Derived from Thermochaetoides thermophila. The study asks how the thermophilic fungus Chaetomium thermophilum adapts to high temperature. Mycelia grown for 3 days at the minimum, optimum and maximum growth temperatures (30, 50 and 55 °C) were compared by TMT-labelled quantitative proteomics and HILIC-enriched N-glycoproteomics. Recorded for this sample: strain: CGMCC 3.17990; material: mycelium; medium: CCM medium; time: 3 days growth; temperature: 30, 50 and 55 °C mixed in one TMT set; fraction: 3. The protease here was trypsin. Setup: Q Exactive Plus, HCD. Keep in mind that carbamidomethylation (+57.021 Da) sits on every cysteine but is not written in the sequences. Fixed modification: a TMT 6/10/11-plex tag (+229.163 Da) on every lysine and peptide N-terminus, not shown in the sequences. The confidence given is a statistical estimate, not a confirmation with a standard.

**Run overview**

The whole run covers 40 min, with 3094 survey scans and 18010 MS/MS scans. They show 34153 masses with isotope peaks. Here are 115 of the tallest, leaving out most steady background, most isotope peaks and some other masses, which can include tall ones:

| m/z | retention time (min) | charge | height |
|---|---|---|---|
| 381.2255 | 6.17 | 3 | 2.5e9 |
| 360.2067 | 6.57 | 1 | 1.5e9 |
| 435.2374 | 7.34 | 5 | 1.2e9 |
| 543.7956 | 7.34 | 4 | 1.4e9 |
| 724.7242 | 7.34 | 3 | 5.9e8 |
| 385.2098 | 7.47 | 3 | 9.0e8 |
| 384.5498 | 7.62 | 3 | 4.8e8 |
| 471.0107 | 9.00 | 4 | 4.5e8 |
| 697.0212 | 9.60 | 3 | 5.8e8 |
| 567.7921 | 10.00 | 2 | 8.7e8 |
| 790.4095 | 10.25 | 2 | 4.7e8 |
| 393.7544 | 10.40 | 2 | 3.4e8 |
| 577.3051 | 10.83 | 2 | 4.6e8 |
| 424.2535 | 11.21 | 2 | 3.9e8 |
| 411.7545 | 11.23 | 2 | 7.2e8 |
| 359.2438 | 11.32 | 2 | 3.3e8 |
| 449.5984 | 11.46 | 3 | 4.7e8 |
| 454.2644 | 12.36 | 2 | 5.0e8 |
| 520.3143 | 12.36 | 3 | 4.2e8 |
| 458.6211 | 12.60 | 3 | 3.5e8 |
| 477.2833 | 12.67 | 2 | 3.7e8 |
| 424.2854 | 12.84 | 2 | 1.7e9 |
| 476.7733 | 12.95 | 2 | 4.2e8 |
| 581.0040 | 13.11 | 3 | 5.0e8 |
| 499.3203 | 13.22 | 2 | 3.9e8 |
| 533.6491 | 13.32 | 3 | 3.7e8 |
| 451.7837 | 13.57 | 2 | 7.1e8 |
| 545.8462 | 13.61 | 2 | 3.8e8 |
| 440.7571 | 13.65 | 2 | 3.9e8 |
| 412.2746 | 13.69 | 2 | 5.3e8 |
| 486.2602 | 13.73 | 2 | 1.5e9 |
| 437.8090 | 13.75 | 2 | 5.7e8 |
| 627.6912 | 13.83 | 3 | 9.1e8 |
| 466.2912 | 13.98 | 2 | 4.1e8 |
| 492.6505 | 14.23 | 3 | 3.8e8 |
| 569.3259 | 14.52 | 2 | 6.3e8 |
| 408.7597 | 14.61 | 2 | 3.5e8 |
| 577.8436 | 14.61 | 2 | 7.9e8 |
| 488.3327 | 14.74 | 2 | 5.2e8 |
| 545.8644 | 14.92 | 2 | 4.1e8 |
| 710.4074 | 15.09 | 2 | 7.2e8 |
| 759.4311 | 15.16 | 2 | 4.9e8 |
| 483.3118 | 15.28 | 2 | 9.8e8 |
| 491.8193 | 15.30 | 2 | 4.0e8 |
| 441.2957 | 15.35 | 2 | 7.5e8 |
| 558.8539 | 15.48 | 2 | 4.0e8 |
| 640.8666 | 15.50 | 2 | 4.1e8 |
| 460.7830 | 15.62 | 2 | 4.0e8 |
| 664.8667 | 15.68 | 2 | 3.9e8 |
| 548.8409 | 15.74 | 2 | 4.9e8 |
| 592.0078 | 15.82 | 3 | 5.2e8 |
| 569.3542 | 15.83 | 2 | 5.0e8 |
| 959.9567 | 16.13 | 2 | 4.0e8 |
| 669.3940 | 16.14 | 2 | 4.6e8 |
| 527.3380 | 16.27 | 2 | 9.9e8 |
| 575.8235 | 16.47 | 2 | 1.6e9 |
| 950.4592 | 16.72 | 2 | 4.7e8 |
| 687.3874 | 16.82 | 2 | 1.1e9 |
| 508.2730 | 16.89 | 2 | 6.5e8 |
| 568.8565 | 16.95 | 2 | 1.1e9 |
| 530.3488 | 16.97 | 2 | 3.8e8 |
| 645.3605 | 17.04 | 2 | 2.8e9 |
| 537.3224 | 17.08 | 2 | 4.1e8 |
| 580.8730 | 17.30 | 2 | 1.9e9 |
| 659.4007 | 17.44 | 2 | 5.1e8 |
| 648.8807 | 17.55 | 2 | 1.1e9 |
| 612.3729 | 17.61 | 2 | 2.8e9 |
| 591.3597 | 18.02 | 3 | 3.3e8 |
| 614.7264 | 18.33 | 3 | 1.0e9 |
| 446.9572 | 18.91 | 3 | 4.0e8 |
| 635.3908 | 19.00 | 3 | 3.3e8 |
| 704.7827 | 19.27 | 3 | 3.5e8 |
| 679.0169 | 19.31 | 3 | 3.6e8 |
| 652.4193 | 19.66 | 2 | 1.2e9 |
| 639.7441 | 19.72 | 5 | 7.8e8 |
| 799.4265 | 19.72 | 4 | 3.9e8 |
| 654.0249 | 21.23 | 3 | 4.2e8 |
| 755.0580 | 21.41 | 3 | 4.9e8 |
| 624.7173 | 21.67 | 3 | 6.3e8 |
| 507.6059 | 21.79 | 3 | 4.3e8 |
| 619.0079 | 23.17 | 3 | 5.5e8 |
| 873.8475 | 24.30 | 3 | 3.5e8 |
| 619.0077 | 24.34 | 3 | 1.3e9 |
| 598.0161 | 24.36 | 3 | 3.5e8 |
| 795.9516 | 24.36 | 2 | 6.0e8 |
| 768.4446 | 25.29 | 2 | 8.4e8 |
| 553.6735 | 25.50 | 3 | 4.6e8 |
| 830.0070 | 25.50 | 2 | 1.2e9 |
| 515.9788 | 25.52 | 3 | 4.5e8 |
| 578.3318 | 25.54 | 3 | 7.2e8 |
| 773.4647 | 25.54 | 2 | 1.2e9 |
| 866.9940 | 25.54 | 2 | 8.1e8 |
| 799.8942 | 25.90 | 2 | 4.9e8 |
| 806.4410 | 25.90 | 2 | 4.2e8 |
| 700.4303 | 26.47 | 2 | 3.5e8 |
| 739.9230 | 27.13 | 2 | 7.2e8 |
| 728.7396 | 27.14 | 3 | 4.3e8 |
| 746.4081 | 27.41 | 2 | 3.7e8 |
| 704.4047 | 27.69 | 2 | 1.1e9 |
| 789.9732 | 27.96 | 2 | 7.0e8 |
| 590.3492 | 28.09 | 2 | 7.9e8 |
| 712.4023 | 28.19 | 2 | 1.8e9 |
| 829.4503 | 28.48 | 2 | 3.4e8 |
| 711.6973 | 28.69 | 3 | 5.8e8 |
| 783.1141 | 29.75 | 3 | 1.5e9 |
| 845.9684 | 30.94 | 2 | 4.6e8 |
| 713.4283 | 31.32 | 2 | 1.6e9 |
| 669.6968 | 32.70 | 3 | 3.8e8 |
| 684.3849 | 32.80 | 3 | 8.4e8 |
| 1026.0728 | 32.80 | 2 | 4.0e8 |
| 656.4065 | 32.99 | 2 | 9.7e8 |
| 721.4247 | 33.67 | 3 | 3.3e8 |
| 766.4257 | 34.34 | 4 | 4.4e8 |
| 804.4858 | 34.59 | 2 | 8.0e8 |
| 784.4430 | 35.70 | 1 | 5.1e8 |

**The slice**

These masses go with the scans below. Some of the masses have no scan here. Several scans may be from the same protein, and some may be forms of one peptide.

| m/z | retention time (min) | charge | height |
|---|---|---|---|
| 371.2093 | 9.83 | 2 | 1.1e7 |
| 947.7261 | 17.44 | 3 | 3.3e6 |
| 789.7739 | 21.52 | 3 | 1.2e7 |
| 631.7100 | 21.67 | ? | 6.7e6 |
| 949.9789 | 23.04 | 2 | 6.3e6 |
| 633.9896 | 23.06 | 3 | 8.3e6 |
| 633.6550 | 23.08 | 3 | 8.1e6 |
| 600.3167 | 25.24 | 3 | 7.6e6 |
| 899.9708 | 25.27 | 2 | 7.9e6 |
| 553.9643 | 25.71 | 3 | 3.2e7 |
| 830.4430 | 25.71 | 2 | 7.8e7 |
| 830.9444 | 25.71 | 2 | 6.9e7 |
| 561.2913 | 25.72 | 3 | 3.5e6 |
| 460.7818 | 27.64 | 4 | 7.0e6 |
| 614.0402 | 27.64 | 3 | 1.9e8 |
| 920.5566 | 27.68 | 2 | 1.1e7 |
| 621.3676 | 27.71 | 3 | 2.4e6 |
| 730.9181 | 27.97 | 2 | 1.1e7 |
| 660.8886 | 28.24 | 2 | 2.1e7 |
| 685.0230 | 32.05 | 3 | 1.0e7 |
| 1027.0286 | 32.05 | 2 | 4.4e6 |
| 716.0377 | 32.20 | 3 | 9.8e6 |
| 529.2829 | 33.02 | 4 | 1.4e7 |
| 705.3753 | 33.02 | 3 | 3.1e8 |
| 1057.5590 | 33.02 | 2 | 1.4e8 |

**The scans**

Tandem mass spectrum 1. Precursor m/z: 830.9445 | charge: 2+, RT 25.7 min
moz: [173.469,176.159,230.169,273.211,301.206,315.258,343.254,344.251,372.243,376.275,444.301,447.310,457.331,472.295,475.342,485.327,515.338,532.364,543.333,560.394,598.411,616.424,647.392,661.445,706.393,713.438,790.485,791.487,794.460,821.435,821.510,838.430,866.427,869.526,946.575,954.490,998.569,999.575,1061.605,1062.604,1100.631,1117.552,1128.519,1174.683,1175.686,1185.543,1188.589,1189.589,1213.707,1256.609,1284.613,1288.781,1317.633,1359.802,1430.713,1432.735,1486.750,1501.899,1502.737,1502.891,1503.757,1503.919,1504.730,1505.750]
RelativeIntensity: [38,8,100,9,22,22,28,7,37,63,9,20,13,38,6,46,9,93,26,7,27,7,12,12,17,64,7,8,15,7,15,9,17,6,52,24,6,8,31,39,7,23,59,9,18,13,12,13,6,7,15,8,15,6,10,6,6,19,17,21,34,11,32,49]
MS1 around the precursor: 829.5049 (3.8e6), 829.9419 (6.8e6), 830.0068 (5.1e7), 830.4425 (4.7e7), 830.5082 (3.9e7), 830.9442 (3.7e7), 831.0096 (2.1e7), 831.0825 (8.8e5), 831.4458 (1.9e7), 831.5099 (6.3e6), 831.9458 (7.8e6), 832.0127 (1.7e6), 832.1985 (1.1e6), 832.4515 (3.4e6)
Call: LEAYCFDGVK selected as M+1, 99%
Protein: Eukaryotic translation initiation factor 1A (CTHT_0012590, G0S174, Chaetomium thermophilum)
Annotated peaks:
ion	m/z
cleaved tag	230.169
a1	315.258
b1	343.254
y1	376.275
a2	444.301
y2-H2O	457.331
b2	472.295
y2	475.342
a3	515.338
y3	532.364
b3	543.333
y4	647.392
b4	706.393
y5	794.460
p-H2O++	821.435
a5	838.430
b5	866.427
y6	954.490
y7	1117.552
b7	1128.519
b8	1185.543
y8	1188.589
y8 isotope	1189.589
a9	1256.609
b9	1284.613
y9	1317.633

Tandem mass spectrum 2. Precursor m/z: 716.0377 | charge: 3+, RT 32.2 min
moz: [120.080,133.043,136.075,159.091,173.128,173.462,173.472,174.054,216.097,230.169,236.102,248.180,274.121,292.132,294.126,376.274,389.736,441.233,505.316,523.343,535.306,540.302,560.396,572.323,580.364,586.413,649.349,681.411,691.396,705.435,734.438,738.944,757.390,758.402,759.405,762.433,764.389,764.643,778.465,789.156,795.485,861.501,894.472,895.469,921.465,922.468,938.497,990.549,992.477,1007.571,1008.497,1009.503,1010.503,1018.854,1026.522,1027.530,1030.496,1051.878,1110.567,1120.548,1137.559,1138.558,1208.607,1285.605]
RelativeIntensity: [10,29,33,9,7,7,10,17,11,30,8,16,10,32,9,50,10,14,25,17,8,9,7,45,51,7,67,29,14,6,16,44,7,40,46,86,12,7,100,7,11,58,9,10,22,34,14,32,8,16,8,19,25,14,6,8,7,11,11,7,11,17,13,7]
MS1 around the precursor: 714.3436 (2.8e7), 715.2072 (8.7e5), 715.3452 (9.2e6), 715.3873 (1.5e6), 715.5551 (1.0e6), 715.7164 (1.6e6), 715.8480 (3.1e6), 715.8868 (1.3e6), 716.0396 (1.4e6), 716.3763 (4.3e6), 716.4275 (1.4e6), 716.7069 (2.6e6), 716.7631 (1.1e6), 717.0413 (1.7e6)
Call: ASFNLVEW(diox)CPTGFK, 90%
Protein: Tubulin alpha chain (CTHT_0073290, G0SHT4, Chaetomium thermophilum)
Annotated peaks:
ion	m/z
immonium F	120.080
immonium C(cam)	133.043
immonium W	159.091
cleaved tag	230.169
y1	376.274
y5++	389.736
y2	523.343
b3	535.306
y3	580.364
b4	649.349
y4	681.411
a5	734.438
b5	762.433
y5	778.465
b6	861.501
y6-NH3	921.465
y6	938.497
b7	990.549
y7-H2O	1138.558
b8	1208.607
y8	1285.605

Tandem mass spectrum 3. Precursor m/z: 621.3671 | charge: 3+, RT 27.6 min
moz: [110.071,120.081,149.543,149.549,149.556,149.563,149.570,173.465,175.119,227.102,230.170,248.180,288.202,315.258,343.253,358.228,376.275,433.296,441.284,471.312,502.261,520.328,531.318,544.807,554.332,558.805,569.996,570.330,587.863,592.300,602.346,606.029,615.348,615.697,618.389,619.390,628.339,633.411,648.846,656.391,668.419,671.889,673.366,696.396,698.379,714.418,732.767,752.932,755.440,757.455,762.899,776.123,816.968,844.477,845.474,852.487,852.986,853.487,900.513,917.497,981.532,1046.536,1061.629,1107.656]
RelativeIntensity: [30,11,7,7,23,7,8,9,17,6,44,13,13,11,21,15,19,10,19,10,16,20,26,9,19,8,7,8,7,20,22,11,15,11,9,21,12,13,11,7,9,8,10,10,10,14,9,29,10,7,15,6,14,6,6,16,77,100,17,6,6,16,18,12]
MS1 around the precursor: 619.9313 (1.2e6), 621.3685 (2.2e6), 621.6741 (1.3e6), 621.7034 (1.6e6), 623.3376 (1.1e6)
Call: QLFHPELLISGK and a sodium ion in place of a proton (+21.982 Da), position not fixed by the fragments, 90%
Protein: Tubulin alpha chain (CTHT_0073290, G0SHT4, Chaetomium thermophilum)
Annotated peaks:
ion	m/z
immonium H	110.071
immonium F	120.081
cleaved tag	230.170
b1	358.228
y1	376.275
y2	433.296
b2	471.312
b6++	502.261
y3	520.328
y8++	554.332
b7++	558.805
b8++	615.348
p-NH3+++	615.697
y4	633.411
b9++	671.889
y10++	696.396
y11++	752.932
b4	755.440
b5	852.487
y8	1107.656

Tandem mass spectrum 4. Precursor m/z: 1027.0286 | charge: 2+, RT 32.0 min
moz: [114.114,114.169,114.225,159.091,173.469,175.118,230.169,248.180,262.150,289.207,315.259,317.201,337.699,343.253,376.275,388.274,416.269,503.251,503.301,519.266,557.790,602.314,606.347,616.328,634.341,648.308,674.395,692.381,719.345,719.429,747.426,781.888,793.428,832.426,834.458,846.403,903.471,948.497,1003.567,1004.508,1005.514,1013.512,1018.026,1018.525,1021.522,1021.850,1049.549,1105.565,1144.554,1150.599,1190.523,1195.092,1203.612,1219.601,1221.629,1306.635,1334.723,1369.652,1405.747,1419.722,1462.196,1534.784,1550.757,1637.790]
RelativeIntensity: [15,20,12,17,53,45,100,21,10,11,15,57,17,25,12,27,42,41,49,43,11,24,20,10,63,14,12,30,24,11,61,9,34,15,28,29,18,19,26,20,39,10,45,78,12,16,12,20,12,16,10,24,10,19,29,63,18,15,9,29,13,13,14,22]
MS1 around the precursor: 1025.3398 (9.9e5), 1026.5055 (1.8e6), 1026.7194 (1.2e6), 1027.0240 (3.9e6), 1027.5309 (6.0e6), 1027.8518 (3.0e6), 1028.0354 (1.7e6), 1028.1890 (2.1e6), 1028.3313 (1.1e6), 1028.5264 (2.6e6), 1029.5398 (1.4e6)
Call: SVSMLSNTTAIAEAWSR, 99%
Protein: Tubulin alpha chain (CTHT_0073290, G0SHT4, Chaetomium thermophilum)
Annotated peaks:
ion	m/z
immonium W	159.091
y1	175.118
cleaved tag	230.169
y2	262.150
a1	289.207
b1	317.201
a2	388.274
b2	416.269
b3	503.301
y4	519.266
a4	606.347
b4-H2O	616.328
b4	634.341
y5	648.308
y6	719.345
a5	719.429
b5	747.426
y7	832.426
b6	834.458
y8	903.471
b7	948.497
y9	1004.508
p-H2O++	1018.026
p-NH3++	1018.525
b8	1049.549
y10	1105.565
b9	1150.599
b10-H2O	1203.612
y11	1219.601
b10	1221.629
y12	1306.635
b11	1334.723
b12	1405.747
y13	1419.722
b13	1534.784
y14	1550.757
y15	1637.790

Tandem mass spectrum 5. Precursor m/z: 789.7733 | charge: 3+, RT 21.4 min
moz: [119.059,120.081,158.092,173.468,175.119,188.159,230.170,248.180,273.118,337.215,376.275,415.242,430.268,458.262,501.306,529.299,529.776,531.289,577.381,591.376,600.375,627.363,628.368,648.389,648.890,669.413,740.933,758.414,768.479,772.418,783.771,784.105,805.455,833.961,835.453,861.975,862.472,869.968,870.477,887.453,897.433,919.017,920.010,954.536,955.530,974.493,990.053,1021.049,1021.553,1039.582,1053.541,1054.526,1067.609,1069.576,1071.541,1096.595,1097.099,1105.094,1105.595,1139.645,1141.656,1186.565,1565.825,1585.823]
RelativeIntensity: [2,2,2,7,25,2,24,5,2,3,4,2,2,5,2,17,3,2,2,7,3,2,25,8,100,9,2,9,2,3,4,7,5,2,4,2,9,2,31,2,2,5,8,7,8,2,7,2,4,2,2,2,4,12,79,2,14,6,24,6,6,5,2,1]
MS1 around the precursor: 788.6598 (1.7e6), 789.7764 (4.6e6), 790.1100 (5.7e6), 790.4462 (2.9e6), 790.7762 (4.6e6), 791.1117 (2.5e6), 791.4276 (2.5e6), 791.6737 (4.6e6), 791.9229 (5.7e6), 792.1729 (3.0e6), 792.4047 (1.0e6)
Call: PMAVPVKDPSEGGLAAVDR, 99%
Protein: Tubulin alpha chain (CTHT_0073290, G0SHT4, Chaetomium thermophilum)
Annotated peaks:
ion	m/z
y1-NH3	158.092
y1	175.119
cleaved tag	230.170
y2-NH3	273.118
a2	430.268
b2	458.262
a3	501.306
b3	529.299
y5	531.289
b7++	591.376
a4	600.375
b4	628.368
b8++	648.890
internal-PVKD	669.413
b10++	740.933
y8	758.414
y13++	772.418
p-H2O+++	783.771
p-NH3+++	784.105
b11++	805.455
b12++	833.961
b13++	862.472
y15++	870.477
y9	887.453
b14++	919.017
y16++	920.010
b15++	954.536
y17++	955.530
y10	974.493
b16++	990.053
y18++	1021.049
y18++ isotope	1021.553
b17++	1039.582
y11	1071.541
b18++	1097.099
y12	1186.565

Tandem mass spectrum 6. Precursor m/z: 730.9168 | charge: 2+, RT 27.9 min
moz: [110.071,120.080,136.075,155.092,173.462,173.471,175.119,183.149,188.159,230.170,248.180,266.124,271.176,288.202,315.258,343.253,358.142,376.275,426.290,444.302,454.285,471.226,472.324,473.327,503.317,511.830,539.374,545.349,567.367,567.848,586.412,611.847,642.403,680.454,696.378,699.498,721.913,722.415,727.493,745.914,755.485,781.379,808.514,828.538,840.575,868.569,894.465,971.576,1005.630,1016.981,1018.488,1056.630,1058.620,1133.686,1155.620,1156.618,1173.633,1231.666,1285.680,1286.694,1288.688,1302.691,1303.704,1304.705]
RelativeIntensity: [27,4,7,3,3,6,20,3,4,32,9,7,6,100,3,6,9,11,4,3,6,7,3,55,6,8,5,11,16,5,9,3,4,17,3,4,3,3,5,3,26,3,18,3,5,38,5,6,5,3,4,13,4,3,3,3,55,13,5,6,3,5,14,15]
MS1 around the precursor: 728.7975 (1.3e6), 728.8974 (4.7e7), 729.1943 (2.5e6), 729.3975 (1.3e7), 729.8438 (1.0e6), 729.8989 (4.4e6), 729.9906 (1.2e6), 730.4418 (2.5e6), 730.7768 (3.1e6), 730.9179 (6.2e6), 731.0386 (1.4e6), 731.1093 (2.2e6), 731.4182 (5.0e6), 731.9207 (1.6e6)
Call: no reliable match

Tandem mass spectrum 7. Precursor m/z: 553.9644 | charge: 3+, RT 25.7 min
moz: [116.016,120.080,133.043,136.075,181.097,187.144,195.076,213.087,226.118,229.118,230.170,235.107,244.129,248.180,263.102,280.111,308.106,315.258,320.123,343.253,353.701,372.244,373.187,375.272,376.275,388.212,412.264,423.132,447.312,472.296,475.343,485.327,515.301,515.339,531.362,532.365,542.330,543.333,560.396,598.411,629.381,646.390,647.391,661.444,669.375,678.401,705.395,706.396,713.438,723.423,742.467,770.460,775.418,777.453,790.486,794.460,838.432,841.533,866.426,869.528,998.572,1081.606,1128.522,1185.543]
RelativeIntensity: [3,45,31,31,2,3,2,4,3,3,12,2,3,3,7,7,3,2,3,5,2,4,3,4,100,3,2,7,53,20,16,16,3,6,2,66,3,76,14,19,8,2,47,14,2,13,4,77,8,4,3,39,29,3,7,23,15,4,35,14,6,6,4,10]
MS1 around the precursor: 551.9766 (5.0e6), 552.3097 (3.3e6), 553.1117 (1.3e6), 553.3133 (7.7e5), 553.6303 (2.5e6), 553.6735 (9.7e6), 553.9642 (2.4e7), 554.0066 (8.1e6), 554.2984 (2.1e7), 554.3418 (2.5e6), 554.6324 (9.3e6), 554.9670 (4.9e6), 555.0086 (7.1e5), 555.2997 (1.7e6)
Call: LEAYCFDGVK, 99%
Protein: Eukaryotic translation initiation factor 1A (CTHT_0012590, G0S174, Chaetomium thermophilum)
Annotated peaks:
ion	m/z
immonium F	120.080
immonium C(cam)	133.043
immonium Y	136.075
cleaved tag	230.170
internal-AY	235.107
internal-FD	263.102
internal-CF-CO	280.111
internal-CF	308.106
a1	315.258
internal-FDG	320.123
b1	343.253
y7+++	373.187
y1	376.275
internal-CFD	423.132
b2	472.296
y2	475.343
a3	515.339
y3	532.365
b3	543.333
y4-H2O	629.381
y4	647.391
a4	678.401
b4	706.396
y5	794.460
a5	838.432
b5	866.426
b7	1128.522
b8	1185.543

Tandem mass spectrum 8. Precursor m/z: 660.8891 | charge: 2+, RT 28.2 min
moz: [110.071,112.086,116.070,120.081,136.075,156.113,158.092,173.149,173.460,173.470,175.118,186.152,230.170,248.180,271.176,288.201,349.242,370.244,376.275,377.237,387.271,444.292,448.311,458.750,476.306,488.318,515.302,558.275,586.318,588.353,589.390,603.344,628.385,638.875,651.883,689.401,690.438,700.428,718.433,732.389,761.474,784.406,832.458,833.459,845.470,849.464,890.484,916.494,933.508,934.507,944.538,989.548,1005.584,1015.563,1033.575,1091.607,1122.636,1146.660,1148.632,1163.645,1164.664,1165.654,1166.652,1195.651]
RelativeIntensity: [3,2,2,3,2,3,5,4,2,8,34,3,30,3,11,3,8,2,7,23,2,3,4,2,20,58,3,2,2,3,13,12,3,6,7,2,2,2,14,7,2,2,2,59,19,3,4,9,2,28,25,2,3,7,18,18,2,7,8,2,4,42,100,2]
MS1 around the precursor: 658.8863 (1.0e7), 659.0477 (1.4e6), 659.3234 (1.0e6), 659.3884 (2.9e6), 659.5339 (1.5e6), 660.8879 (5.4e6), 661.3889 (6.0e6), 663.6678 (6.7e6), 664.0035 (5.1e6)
Call: FVIEDTVLR, 99%
Protein: Monooxygenase-like protein (CTHT_0026860, G0S6U0, Chaetomium thermophilum)
Annotated peaks:
ion	m/z
immonium R-NH3	112.086
immonium F	120.081
y1-NH3	158.092
y1	175.118
cleaved tag	230.170
y2-NH3	271.176
y2	288.201
a1	349.242
y3-NH3	370.244
b1	377.237
y3	387.271
a2	448.311
b2	476.306
y4	488.318
y5-NH3	586.318
b3	589.390
y5	603.344
p-H2O++	651.883
a4	690.438
b4-H2O	700.428
b4	718.433
y6	732.389
b5	833.459
y7	845.470
b6-H2O	916.494
b6	934.507
y8	944.538
a7	1005.584
b7-H2O	1015.563
b7	1033.575
b8	1146.660

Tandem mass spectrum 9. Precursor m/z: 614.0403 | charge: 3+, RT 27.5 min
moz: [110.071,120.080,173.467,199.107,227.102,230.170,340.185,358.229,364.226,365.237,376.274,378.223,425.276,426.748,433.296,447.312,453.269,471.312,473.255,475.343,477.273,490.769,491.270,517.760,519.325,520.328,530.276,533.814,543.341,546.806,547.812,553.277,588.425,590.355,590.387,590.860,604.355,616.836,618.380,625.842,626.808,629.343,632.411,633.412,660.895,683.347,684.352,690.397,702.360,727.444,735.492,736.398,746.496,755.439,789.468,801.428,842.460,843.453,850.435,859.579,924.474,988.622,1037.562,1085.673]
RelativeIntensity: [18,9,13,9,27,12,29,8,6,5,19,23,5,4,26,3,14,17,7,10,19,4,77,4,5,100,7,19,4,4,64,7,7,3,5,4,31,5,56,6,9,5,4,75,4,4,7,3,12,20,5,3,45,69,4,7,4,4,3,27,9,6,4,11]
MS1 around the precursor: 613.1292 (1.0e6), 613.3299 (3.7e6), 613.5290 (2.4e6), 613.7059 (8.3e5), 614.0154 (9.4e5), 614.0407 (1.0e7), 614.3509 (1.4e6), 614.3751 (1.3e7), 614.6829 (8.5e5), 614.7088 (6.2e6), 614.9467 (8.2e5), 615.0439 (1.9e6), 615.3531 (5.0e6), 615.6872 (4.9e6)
Compared with scan 3, this peptide measures about 21.98 Da lighter. Shared peaks include that scan's b1, b2, b4, y1, y2, y3 and y4. Moved by the same mass, divided by the ion's charge: scan 3's b6++ to 491.270, b7++ to 547.812, b8++ to 604.355, b9++ to 660.895, y8 to 1085.673.
Call: QLFHPELLISGK, 99%
Protein: Tubulin alpha chain (CTHT_0073290, G0SHT4, Chaetomium thermophilum)
Annotated peaks:
ion	m/z
immonium H	110.071
immonium F	120.080
internal-PE-CO	199.107
internal-PE	227.102
cleaved tag	230.170
internal-PEL	340.185
b1	358.229
y5-NH3++	365.237
y1	376.274
b4++	378.223
b5++	426.748
y2	433.296
internal-PELL	453.269
b2	471.312
b6++	491.270
y3	520.328
y8++	543.341
b7++	547.812
a3	590.387
b8++	604.355
b3	618.380
y4	633.412
b9++	660.895
a4	727.444
y5	746.496
b4	755.439
y6	859.579
y7	988.622
y8	1085.673
Probably mixed in: AAAGDSVLSTTEFLAR, charge 3, m/z 613.33; its peaks: b6 702.360, y6 736.398, b7 801.428, y8 924.474, y9 1037.562

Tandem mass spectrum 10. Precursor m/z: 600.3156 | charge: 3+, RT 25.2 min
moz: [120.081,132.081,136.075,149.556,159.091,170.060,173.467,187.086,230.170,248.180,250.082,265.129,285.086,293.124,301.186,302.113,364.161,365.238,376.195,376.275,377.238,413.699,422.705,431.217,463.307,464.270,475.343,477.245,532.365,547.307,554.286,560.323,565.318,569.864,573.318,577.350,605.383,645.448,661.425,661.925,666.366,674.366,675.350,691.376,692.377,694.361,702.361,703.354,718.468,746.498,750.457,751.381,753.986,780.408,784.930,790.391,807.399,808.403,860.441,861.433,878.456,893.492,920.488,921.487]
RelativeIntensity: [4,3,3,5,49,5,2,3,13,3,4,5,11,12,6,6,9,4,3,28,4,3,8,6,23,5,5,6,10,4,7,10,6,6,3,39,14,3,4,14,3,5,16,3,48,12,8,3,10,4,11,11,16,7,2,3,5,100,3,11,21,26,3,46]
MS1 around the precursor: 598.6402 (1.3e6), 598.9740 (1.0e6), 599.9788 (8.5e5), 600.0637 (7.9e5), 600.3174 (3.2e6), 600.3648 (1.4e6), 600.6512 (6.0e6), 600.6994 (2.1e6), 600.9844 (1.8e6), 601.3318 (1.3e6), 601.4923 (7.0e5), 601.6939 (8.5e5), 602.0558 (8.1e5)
Call: FSTEGGIWDNSK, 99%
Protein: Monooxygenase-like protein (CTHT_0026860, G0S6U0, Chaetomium thermophilum)
Annotated peaks:
ion	m/z
immonium F	120.081
immonium W	159.091
cleaved tag	230.170
internal-WD	302.113
y1	376.275
b1	377.238
y5-NH3++	431.217
y2	463.307
b2	464.270
b3-H2O	547.307
y3-NH3	560.323
b3	565.318
y3	577.350
a4	666.366
y4-H2O	674.366
y4-NH3	675.350
y4	692.377
b4	694.361
b5	751.381
a6	780.408
b6-H2O	790.391
b6	808.403
y5-H2O	860.441
y5-NH3	861.433
y5	878.456
a7	893.492
b7	921.487

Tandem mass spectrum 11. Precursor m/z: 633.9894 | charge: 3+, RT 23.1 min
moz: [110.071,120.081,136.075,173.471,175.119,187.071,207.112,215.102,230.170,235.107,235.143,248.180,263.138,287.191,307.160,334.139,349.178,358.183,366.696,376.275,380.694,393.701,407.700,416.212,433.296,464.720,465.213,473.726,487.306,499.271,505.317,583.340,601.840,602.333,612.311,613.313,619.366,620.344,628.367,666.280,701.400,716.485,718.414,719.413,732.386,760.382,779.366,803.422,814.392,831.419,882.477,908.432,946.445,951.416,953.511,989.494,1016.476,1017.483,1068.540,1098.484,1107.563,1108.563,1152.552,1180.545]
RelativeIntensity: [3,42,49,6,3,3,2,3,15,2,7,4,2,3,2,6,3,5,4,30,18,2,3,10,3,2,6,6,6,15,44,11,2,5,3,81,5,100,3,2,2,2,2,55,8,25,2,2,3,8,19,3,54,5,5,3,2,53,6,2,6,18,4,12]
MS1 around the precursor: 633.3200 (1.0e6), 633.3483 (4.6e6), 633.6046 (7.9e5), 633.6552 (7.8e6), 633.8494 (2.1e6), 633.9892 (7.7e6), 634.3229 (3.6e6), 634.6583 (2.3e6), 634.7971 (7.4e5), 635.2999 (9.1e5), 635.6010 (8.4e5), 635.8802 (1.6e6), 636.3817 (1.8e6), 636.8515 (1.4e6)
Call: GPDNFADAYVDEK selected as M+1, 99%
Protein: Nucleolar essential protein 1 (CTHT_0048280, G0SAY9, Chaetomium thermophilum)
Annotated peaks:
ion	m/z
immonium F	120.081
immonium Y	136.075
internal-AD	187.071
internal-AY-CO	207.112
internal-VD	215.102
cleaved tag	230.170
internal-AY	235.107
internal-YV-CO	235.143
internal-YV	263.138
b1	287.191
internal-FAD	334.139
y1	376.275
y2-H2O	487.306
b3	499.271
y2	505.317
y3-H2O	602.333
b4	613.313
y3	620.344
y4-H2O	701.400
y4	719.413
a5	732.386
b5	760.382
a6	803.422
b6-NH3	814.392
b6	831.419
y5	882.477
b7	946.445
y6	953.511
a8	989.494
b8	1017.483
y7	1068.540
a9	1152.552
b9	1180.545

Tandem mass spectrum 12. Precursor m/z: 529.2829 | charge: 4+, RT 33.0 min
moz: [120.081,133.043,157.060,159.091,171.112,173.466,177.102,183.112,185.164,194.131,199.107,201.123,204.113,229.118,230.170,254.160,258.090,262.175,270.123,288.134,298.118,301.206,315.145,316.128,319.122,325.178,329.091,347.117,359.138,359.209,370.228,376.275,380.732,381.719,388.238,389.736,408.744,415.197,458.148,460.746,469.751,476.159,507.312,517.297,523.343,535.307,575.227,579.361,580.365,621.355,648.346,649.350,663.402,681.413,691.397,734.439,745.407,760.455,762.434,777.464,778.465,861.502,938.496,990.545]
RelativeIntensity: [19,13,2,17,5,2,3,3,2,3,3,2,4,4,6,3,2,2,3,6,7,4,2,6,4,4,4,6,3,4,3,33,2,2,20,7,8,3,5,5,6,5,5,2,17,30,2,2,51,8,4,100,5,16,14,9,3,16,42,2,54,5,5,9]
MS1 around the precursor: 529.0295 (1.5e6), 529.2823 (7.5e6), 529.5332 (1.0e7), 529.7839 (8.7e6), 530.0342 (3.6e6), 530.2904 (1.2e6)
Compared with scan 2, the neutral mass is about 31.99 Da lighter. Recurring here: that scan's b7, y1, y2, y3, y4, y5, y5++ and y6.
Call: ASFNLVEWCPTGFK, 99%
Protein: Tubulin alpha chain (CTHT_0073290, G0SHT4, Chaetomium thermophilum)
Annotated peaks:
ion	m/z
immonium F	120.081
immonium C(cam)	133.043
immonium W	159.091
internal-PT-CO	171.112
internal-PT	199.107
internal-VE-CO	201.123
internal-VE	229.118
cleaved tag	230.170
internal-CP	258.090
y2++	262.175
internal-EW-CO	288.134
internal-EW-H2O	298.118
b1	301.206
internal-EW	316.128
internal-WC-CO	319.122
internal-WC	347.117
internal-CPT	359.138
b2-H2O	370.228
y1	376.275
y5-H2O++	380.732
b2	388.238
y5++	389.736
internal-VEW	415.197
internal-EWC-H2O	458.148
y6-H2O++	460.746
y6++	469.751
internal-EWC	476.159
a3	507.312
b3-H2O	517.297
y2	523.343
b3	535.307
internal-VEWC	575.227
y3	580.365
a4	621.355
b4	649.350
y4-H2O	663.402
y4	681.413
a5	734.439
b5-NH3	745.407
y5-H2O	760.455
b5	762.434
y5	778.465
b6	861.502
y6	938.496
b7	990.545

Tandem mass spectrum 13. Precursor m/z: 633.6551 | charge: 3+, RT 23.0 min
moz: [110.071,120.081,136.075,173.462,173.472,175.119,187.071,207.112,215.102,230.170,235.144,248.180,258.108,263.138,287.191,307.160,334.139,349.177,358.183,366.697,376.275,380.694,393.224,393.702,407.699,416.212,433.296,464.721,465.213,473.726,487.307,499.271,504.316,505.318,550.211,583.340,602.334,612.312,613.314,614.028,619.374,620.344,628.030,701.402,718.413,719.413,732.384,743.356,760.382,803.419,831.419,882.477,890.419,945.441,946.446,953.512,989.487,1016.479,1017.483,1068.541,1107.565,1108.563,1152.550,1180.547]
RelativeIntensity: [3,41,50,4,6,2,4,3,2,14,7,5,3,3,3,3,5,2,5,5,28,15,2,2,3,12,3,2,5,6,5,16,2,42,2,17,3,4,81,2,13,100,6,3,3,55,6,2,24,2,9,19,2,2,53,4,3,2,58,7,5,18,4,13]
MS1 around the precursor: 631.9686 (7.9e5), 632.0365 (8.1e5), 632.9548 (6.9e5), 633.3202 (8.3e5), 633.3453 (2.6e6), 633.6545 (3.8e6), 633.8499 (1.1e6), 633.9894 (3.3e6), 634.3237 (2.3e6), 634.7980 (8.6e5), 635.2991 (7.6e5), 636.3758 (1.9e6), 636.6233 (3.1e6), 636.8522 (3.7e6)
Call: GPDNFADAYVDEK, 99%
Protein: Nucleolar essential protein 1 (CTHT_0048280, G0SAY9, Chaetomium thermophilum)
Annotated peaks:
ion	m/z
immonium F	120.081
immonium Y	136.075
internal-AD	187.071
internal-VD	215.102
cleaved tag	230.170
internal-YV-CO	235.144
internal-ADA	258.108
internal-YV	263.138
b1	287.191
internal-FAD	334.139
y1	376.275
y2-H2O	487.307
b3	499.271
y2	505.318
y3-H2O	602.334
b4	613.314
y3	620.344
y4-H2O	701.402
y4	719.413
a5	732.384
b5-NH3	743.356
b5	760.382
a6	803.419
b6	831.419
y5	882.477
b7	946.446
y6	953.512
a8	989.487
b8	1017.483
y7	1068.541
a9	1152.550
b9	1180.547

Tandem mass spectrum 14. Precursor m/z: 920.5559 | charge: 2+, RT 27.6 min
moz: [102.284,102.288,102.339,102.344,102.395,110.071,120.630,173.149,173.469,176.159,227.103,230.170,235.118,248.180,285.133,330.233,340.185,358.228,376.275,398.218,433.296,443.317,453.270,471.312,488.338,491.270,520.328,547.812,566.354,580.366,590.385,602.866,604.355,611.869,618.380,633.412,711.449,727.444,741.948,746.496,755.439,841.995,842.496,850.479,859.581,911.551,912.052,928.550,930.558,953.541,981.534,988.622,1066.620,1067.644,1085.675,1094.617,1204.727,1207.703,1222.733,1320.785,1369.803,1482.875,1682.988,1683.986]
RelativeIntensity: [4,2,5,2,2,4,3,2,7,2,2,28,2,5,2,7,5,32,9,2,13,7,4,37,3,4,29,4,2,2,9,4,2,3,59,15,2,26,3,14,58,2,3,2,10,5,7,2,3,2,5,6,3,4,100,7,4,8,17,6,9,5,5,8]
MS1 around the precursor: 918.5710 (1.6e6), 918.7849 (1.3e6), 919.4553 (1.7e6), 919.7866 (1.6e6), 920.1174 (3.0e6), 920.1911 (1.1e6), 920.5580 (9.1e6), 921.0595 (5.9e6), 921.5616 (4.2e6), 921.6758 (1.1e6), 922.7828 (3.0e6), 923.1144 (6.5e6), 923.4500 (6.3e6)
Same neutral mass as scan 9, at another charge and at about the same time. Shared peaks include that scan's y1, y2, y3, y4, y5, y6, y7 and y8.
Call: QLFHPELLISGK, 99%
Protein: Tubulin alpha chain (CTHT_0073290, G0SHT4, Chaetomium thermophilum)
Annotated peaks:
ion	m/z
immonium H	110.071
internal-PE	227.103
cleaved tag	230.170
internal-HP	235.118
internal-FH	285.133
a1	330.233
internal-PEL	340.185
b1	358.228
y1	376.275
internal-LFH	398.218
y2	433.296
a2	443.317
internal-PELL	453.270
b2	471.312
b6++	491.270
y3	520.328
b7++	547.812
internal-PELLI	566.354
a3	590.385
y9-H2O++	602.866
b8++	604.355
y9++	611.869
b3	618.380
y4	633.412
a4	727.444
y11++	741.948
y5	746.496
b4	755.439
y6	859.581
p-H2O++	911.551
p-NH3++	912.052
a6	953.541
b6	981.534
y7	988.622
a7	1066.620
y8	1085.675
b7	1094.617
y9-H2O	1204.727
b8	1207.703
y9	1222.733
b9	1320.785
y10	1369.803
y11	1482.875

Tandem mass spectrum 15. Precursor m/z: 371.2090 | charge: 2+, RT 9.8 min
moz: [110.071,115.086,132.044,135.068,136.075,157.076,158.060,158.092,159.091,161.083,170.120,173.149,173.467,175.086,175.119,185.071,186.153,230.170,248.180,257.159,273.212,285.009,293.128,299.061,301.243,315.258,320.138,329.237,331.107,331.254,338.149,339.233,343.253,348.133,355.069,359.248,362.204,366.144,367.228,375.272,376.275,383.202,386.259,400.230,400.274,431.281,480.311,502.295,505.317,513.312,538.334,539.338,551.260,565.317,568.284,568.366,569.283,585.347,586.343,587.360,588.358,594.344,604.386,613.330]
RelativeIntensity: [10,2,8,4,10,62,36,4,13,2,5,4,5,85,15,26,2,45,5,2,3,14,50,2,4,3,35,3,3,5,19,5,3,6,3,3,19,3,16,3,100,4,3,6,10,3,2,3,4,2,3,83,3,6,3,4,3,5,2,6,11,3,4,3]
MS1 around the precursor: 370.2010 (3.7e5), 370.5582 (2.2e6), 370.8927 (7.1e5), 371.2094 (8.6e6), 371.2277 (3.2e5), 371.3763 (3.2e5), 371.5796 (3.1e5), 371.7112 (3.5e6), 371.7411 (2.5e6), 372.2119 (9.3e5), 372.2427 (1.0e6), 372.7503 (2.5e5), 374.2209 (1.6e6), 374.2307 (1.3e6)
Call: none found

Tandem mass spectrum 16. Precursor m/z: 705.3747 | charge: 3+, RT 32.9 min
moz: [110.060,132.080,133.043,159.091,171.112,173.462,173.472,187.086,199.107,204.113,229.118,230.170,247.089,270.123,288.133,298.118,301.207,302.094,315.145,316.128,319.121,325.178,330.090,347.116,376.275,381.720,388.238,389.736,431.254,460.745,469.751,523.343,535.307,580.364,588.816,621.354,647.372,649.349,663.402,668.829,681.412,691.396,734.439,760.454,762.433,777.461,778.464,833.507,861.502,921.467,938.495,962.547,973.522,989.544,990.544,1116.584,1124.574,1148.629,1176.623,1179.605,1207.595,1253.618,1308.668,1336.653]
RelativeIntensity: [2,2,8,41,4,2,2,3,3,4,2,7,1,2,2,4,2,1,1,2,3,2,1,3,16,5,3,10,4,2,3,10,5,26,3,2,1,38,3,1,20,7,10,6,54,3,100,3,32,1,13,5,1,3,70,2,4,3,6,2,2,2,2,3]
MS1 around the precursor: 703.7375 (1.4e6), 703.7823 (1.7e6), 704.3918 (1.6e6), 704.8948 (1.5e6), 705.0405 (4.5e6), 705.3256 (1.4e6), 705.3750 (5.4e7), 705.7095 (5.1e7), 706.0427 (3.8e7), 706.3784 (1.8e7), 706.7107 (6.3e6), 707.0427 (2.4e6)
Same neutral mass as scan 12, at another charge and at about the same time. Shared peaks include scan 12's y1, y2, y3, y4, y5, y5++, y6 and y6++.
Call: ASFNLVEWCPTGFK, 99%
Protein: Tubulin alpha chain (CTHT_0073290, G0SHT4, Chaetomium thermophilum)
Annotated peaks:
ion	m/z
immonium C(cam)	133.043
immonium W	159.091
internal-PT-CO	171.112
internal-PT	199.107
internal-VE	229.118
cleaved tag	230.170
internal-EW-CO	288.133
internal-EW-H2O	298.118
b1	301.207
internal-EW	316.128
internal-WC-CO	319.121
internal-WC	347.116
y1	376.275
b2	388.238
y5++	389.736
y6-H2O++	460.745
y6++	469.751
y2	523.343
b3	535.307
y3	580.364
a4	621.354
b4	649.349
y4-H2O	663.402
y4	681.412
a5	734.439
y5-H2O	760.454
b5	762.433
y5	778.464
a6	833.507
b6	861.502
y6-NH3	921.467
y6	938.495
a7	962.547
b7-NH3	973.522
b7	990.544
y7	1124.574
a8	1148.629
b8	1176.623
y8	1253.618
b9	1336.653

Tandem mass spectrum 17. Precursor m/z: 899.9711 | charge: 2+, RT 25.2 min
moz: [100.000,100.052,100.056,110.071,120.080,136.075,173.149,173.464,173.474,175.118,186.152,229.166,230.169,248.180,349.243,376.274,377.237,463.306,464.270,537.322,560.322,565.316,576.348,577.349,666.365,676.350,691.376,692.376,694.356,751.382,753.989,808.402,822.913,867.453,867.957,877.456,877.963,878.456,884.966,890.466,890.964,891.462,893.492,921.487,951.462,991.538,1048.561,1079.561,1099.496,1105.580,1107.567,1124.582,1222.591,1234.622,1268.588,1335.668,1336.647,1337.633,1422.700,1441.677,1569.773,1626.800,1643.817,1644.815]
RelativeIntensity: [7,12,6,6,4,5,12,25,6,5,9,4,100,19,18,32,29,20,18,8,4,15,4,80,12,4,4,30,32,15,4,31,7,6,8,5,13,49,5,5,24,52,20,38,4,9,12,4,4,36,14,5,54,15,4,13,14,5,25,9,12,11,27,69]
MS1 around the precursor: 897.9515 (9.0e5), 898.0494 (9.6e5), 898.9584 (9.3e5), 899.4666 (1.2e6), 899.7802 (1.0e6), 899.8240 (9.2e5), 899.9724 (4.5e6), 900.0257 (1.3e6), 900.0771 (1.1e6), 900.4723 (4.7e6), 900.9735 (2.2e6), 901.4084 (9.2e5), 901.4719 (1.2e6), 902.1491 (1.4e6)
The same neutral mass as scan 10, at another charge and at about the same time. Recurring here: that scan's b5, b6, b7, y1, y2, y3, y4 and y5.
Call: FSTEGGIWDNSK, 99%
Protein: Monooxygenase-like protein (CTHT_0026860, G0S6U0, Chaetomium thermophilum)
Annotated peaks:
ion	m/z
immonium F	120.080
cleaved tag	230.169
a1	349.243
y1	376.274
b1	377.237
y2	463.306
b2	464.270
a3	537.322
y3-NH3	560.322
b3	565.316
y3	577.349
a4	666.365
b4-H2O	676.350
y4	692.376
b4	694.356
b5	751.382
b6	808.402
y5	878.456
p-H2O++	890.964
p-NH3++	891.462
a7	893.492
b7	921.487
y6	991.538
y7	1048.561
y8	1105.580
b8	1107.567
b9	1222.591
y9	1234.622
y10	1335.668
y11	1422.700

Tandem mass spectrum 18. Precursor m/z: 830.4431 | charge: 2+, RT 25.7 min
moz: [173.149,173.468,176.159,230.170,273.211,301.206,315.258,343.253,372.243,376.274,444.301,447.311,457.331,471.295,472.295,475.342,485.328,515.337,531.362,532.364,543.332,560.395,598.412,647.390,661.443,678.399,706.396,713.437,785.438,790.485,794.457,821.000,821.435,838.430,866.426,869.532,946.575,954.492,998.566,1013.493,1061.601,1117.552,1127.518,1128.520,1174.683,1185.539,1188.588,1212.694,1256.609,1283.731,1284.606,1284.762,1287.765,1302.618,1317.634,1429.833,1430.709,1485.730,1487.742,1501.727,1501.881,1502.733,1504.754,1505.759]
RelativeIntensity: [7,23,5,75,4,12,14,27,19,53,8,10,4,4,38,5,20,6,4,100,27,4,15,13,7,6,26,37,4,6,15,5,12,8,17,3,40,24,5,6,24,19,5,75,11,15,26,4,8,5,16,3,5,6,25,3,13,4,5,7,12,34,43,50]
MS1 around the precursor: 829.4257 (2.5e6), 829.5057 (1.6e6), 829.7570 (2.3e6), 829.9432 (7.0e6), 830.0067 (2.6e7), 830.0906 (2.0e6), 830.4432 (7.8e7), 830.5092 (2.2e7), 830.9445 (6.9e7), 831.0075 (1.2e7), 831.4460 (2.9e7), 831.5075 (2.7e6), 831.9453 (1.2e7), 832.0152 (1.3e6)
Same neutral mass as scan 7, at another charge and at about the same time. Recurring here: scan 7's b5, b7, b8, y1, y2, y3, y4 and y5.
Call: LEAYCFDGVK, 99%
Protein: Eukaryotic translation initiation factor 1A (CTHT_0012590, G0S174, Chaetomium thermophilum)
Annotated peaks:
ion	m/z
cleaved tag	230.170
a1	315.258
b1	343.253
y1	376.274
a2	444.301
y2-H2O	457.331
b2	472.295
y2	475.342
a3	515.337
y3	532.364
b3	543.332
y4	647.390
a4	678.399
b4	706.396
y5	794.457
p-H2O++	821.435
a5	838.430
b5	866.426
y6	954.492
b6	1013.493
y7	1117.552
b7	1128.520
b8	1185.539
y8	1188.588
a9	1256.609
b9	1284.606
y9	1317.634

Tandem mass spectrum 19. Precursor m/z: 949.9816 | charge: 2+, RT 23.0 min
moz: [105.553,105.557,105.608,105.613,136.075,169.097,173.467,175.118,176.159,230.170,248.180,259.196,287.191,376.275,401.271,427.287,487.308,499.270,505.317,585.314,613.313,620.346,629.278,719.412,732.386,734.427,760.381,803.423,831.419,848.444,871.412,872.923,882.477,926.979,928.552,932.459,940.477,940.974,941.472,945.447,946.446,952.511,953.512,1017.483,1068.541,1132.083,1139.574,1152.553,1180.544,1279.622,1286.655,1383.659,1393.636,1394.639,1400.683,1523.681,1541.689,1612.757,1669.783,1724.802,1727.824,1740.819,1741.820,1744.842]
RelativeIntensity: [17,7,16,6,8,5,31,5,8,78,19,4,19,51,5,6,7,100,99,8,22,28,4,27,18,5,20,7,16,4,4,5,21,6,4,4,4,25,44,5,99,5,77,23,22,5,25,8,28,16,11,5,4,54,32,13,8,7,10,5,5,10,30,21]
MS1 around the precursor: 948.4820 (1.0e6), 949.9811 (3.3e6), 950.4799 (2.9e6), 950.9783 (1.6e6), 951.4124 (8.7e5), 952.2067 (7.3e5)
Same neutral mass as scan 13, at another charge and at about the same time. The peaks in common include scan 13's b9, y1, y2, y3, y4, y5, y6 and y7.
Call: GPDNFADAYVDEK, 99%
Protein: Nucleolar essential protein 1 (CTHT_0048280, G0SAY9, Chaetomium thermophilum)
Annotated peaks:
ion	m/z
immonium Y	136.075
cleaved tag	230.170
a1	259.196
b1	287.191
y1	376.275
y2-H2O	487.308
b3	499.270
y2	505.317
a4	585.314
b4	613.313
y3	620.346
y4	719.412
a5	732.386
b5	760.381
a6	803.423
b6	831.419
y5	882.477
p-H2O++	940.974
p-NH3++	941.472
b7	946.446
y6	953.512
b8	1017.483
y7	1068.541
y8	1139.574
a9	1152.553
b9	1180.544
b10	1279.622
y9	1286.655
y10-NH3	1383.659
b11	1394.639
y10	1400.683
b12	1523.681
y12	1612.757

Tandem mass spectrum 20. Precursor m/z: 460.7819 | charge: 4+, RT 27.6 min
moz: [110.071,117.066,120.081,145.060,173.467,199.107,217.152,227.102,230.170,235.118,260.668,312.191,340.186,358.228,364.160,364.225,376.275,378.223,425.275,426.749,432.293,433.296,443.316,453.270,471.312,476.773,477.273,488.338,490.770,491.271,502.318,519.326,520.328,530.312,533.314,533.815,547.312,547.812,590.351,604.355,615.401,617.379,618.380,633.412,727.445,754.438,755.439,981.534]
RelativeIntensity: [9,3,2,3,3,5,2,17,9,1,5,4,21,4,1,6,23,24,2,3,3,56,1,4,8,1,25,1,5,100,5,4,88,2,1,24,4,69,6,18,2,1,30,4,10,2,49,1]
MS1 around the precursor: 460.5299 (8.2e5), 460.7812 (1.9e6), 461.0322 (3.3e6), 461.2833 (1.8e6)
Same neutral mass as scan 9, in a different charge state and at about the same time. Recurring here: that scan's b5++, b6++, b7++, b8++, y1, y2, y3 and y4.
Call: QLFHPELLISGK, 99%
Protein: Tubulin alpha chain (CTHT_0073290, G0SHT4, Chaetomium thermophilum)
Annotated peaks:
ion	m/z
immonium H	110.071
internal-SG-CO	117.066
immonium F	120.081
internal-SG	145.060
internal-PE-CO	199.107
y2++	217.152
internal-PE	227.102
cleaved tag	230.170
internal-HP	235.118
y3++	260.668
internal-PEL	340.186
b1	358.228
internal-HPE	364.160
y1	376.275
b4++	378.223
b5++	426.749
y2	433.296
a2	443.316
internal-PELL	453.270
b2	471.312
b6++	491.271
y3-H2O	502.318
y3	520.328
b7++	547.812
b8++	604.355
y4-H2O	615.401
b3	618.380
y4	633.412
a4	727.445
b4	755.439
b6	981.534

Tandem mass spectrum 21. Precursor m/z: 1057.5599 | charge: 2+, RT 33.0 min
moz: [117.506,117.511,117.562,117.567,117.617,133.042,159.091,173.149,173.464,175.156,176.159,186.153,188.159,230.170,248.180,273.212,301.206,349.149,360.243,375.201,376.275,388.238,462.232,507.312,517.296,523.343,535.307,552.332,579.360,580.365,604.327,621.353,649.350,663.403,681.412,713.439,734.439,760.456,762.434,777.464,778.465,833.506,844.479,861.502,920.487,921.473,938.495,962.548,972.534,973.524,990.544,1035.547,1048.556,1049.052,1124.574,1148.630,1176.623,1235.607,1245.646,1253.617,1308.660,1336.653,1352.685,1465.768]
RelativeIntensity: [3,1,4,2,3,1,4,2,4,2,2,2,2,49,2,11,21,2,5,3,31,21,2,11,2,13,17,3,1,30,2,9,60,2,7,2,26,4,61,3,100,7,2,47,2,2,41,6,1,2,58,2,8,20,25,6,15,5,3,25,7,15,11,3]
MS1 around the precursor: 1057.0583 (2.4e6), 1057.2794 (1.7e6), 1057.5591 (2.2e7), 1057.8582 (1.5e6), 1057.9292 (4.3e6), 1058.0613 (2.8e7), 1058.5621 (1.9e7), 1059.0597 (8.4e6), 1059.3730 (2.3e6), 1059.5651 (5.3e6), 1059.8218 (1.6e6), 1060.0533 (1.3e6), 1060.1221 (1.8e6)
Same neutral mass as scan 12, in a different charge state and at about the same time. Recurring here: that scan's b6, b7, y1, y2, y3, y4, y5 and y6.
Call: ASFNLVEWCPTGFK, 99%
Protein: Tubulin alpha chain (CTHT_0073290, G0SHT4, Chaetomium thermophilum)
Annotated peaks:
ion	m/z
immonium C(cam)	133.042
immonium W	159.091
cleaved tag	230.170
a1	273.212
b1	301.206
internal-SFN	349.149
a2	360.243
internal-FNL	375.201
y1	376.275
b2	388.238
internal-SFNL	462.232
a3	507.312
b3-H2O	517.296
y2	523.343
b3	535.307
y3	580.365
a4	621.353
b4	649.350
y4-H2O	663.403
y4	681.412
a5	734.439
y5-H2O	760.456
b5	762.434
y5	778.465
a6	833.506
b6-NH3	844.479
b6	861.502
y6-H2O	920.487
y6-NH3	921.473
y6	938.495
a7	962.548
b7-H2O	972.534
b7-NH3	973.524
b7	990.544
p-H2O++	1048.556
p-NH3++	1049.052
y7	1124.574
a8	1148.630
b8	1176.623
y8-H2O	1235.607
y8	1253.617
a9	1308.660
b9	1336.653
y9	1352.685
y10	1465.768

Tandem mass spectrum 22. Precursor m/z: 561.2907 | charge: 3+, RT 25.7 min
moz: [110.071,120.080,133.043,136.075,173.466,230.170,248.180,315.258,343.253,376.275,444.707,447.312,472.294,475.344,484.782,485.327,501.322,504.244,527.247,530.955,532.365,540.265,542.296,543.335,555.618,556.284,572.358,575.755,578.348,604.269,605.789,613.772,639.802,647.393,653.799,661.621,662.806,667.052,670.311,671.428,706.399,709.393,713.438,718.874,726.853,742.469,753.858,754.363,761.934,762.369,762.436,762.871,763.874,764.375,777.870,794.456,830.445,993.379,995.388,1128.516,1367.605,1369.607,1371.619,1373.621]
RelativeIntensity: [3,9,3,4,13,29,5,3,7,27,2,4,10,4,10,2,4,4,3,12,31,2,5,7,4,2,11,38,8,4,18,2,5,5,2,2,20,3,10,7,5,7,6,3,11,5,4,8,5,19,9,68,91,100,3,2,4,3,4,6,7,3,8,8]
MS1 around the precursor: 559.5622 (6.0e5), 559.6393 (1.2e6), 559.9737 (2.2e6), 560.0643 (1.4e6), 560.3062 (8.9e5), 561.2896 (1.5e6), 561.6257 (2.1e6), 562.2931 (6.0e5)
Relative to scan 18, the neutral mass is about 21.98 Da heavier. Recurring here: that scan's b1, b2, b3, b4, y1, y2 and y3.
Call: LEAYCFDGVK with a sodium ion in place of a proton (+21.982 Da); the site is not settled, 90%
Protein: Eukaryotic translation initiation factor 1A (CTHT_0012590, G0S174, Chaetomium thermophilum)
Annotated peaks:
ion	m/z
immonium F	120.080
immonium C(cam)	133.043
immonium Y	136.075
cleaved tag	230.170
a1	315.258
b1	343.253
y1	376.275
b2	472.294
y2	475.344
y3	532.365
b3	543.335
p-NH3+++	555.618
y8++	605.789
y9++	670.311
b4	706.399

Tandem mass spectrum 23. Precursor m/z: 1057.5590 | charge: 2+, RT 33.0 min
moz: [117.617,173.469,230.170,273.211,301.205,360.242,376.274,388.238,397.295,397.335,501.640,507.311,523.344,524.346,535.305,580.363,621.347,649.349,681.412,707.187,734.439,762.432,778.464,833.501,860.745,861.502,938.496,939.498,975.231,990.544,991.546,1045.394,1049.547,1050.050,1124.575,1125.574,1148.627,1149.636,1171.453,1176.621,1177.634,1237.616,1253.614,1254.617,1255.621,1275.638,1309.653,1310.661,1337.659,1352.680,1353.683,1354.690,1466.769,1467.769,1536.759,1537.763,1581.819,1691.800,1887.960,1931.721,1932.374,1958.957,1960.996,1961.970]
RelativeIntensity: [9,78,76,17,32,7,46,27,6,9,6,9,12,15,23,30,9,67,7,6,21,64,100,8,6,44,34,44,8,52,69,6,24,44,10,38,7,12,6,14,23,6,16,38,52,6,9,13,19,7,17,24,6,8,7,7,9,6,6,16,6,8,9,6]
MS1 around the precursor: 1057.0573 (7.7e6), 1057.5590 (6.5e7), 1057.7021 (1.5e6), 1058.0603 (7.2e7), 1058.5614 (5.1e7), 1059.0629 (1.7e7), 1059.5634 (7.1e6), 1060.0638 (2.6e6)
The same neutral mass as scan 12, in a different charge state and at about the same time. Recurring here: that scan's b6, b7, y1, y2, y3, y4, y5 and y6.
Call: ASFNLVEWCPTGFK, 99%
Protein: Tubulin alpha chain (CTHT_0073290, G0SHT4, Chaetomium thermophilum)
Annotated peaks:
ion	m/z
cleaved tag	230.170
a1	273.211
b1	301.205
a2	360.242
y1	376.274
b2	388.238
a3	507.311
y2	523.344
b3	535.305
y3	580.363
b4	649.349
y4	681.412
a5	734.439
b5	762.432
y5	778.464
a6	833.501
b6	861.502
y6	938.496
b7	990.544
y7	1124.575
a8	1148.627
b8	1176.621
y8	1253.614
y9	1352.680

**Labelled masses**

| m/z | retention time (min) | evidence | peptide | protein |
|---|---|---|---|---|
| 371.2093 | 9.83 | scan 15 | not assigned | - |
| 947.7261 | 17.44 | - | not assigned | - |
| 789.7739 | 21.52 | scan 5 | PMAVPVKDPSEGGLAAVDR | Tubulin alpha chain (G0SHT4) |
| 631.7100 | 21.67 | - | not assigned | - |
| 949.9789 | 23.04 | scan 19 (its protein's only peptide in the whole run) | GPDNFADAYVDEK | Nucleolar essential protein 1 (G0SAY9) (rests on one peptide) |
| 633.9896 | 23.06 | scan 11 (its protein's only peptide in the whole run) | GPDNFADAYVDEK selected as M+1 | Nucleolar essential protein 1 (G0SAY9) (rests on one peptide) |
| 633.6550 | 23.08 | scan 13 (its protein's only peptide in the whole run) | GPDNFADAYVDEK | Nucleolar essential protein 1 (G0SAY9) (rests on one peptide) |
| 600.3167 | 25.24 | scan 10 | FSTEGGIWDNSK | Monooxygenase-like protein (G0S6U0) |
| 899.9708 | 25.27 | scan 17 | FSTEGGIWDNSK | Monooxygenase-like protein (G0S6U0) |
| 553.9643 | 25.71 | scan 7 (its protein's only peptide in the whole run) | LEAYCFDGVK | Eukaryotic translation initiation factor 1A (G0S174) (rests on one peptide) |
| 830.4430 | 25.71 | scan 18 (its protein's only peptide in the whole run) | LEAYCFDGVK | Eukaryotic translation initiation factor 1A (G0S174) (rests on one peptide) |
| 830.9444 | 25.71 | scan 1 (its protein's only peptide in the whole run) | LEAYCFDGVK selected as M+1 | Eukaryotic translation initiation factor 1A (G0S174) (rests on one peptide) |
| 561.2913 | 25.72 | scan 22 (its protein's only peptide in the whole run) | LEAYCFDGVK + a sodium ion in place of a proton (+21.982 Da) (site open) | Eukaryotic translation initiation factor 1A (G0S174) (rests on one peptide) |
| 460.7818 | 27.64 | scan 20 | QLFHPELLISGK | Tubulin alpha chain (G0SHT4) |
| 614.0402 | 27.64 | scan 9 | QLFHPELLISGK | Tubulin alpha chain (G0SHT4) |
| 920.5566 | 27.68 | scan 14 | QLFHPELLISGK | Tubulin alpha chain (G0SHT4) |
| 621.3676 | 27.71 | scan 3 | QLFHPELLISGK and a sodium ion in place of a proton (+21.982 Da), position not fixed by the fragments | Tubulin alpha chain (G0SHT4) |
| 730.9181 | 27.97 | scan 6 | not assigned | - |
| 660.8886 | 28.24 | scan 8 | FVIEDTVLR | Monooxygenase-like protein (G0S6U0) |
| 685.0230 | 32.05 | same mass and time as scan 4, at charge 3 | SVSMLSNTTAIAEAWSR | Tubulin alpha chain (G0SHT4) |
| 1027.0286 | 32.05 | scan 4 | SVSMLSNTTAIAEAWSR | Tubulin alpha chain (G0SHT4) |
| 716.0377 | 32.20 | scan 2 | ASFNLVEW(diox)CPTGFK | Tubulin alpha chain (G0SHT4) |
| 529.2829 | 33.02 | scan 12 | ASFNLVEWCPTGFK | Tubulin alpha chain (G0SHT4) |
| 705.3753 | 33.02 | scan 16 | ASFNLVEWCPTGFK | Tubulin alpha chain (G0SHT4) |
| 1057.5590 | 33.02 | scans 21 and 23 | ASFNLVEWCPTGFK | Tubulin alpha chain (G0SHT4) |

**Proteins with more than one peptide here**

- Scans 2, 3, 4, 5, 9, 12, 14, 16, 20, 21 and 23: 4 peptides of Tubulin alpha chain (CTHT_0073290, G0SHT4, Chaetomium thermophilum). These scans cover residues 86-97, 340-353 and 361-396 of its 454 residues.
- Scans 8, 10 and 17: 2 peptides of Monooxygenase-like protein (CTHT_0026860, G0S6U0, Chaetomium thermophilum). These scans cover residues 348-356 and 490-501 of its 501 residues.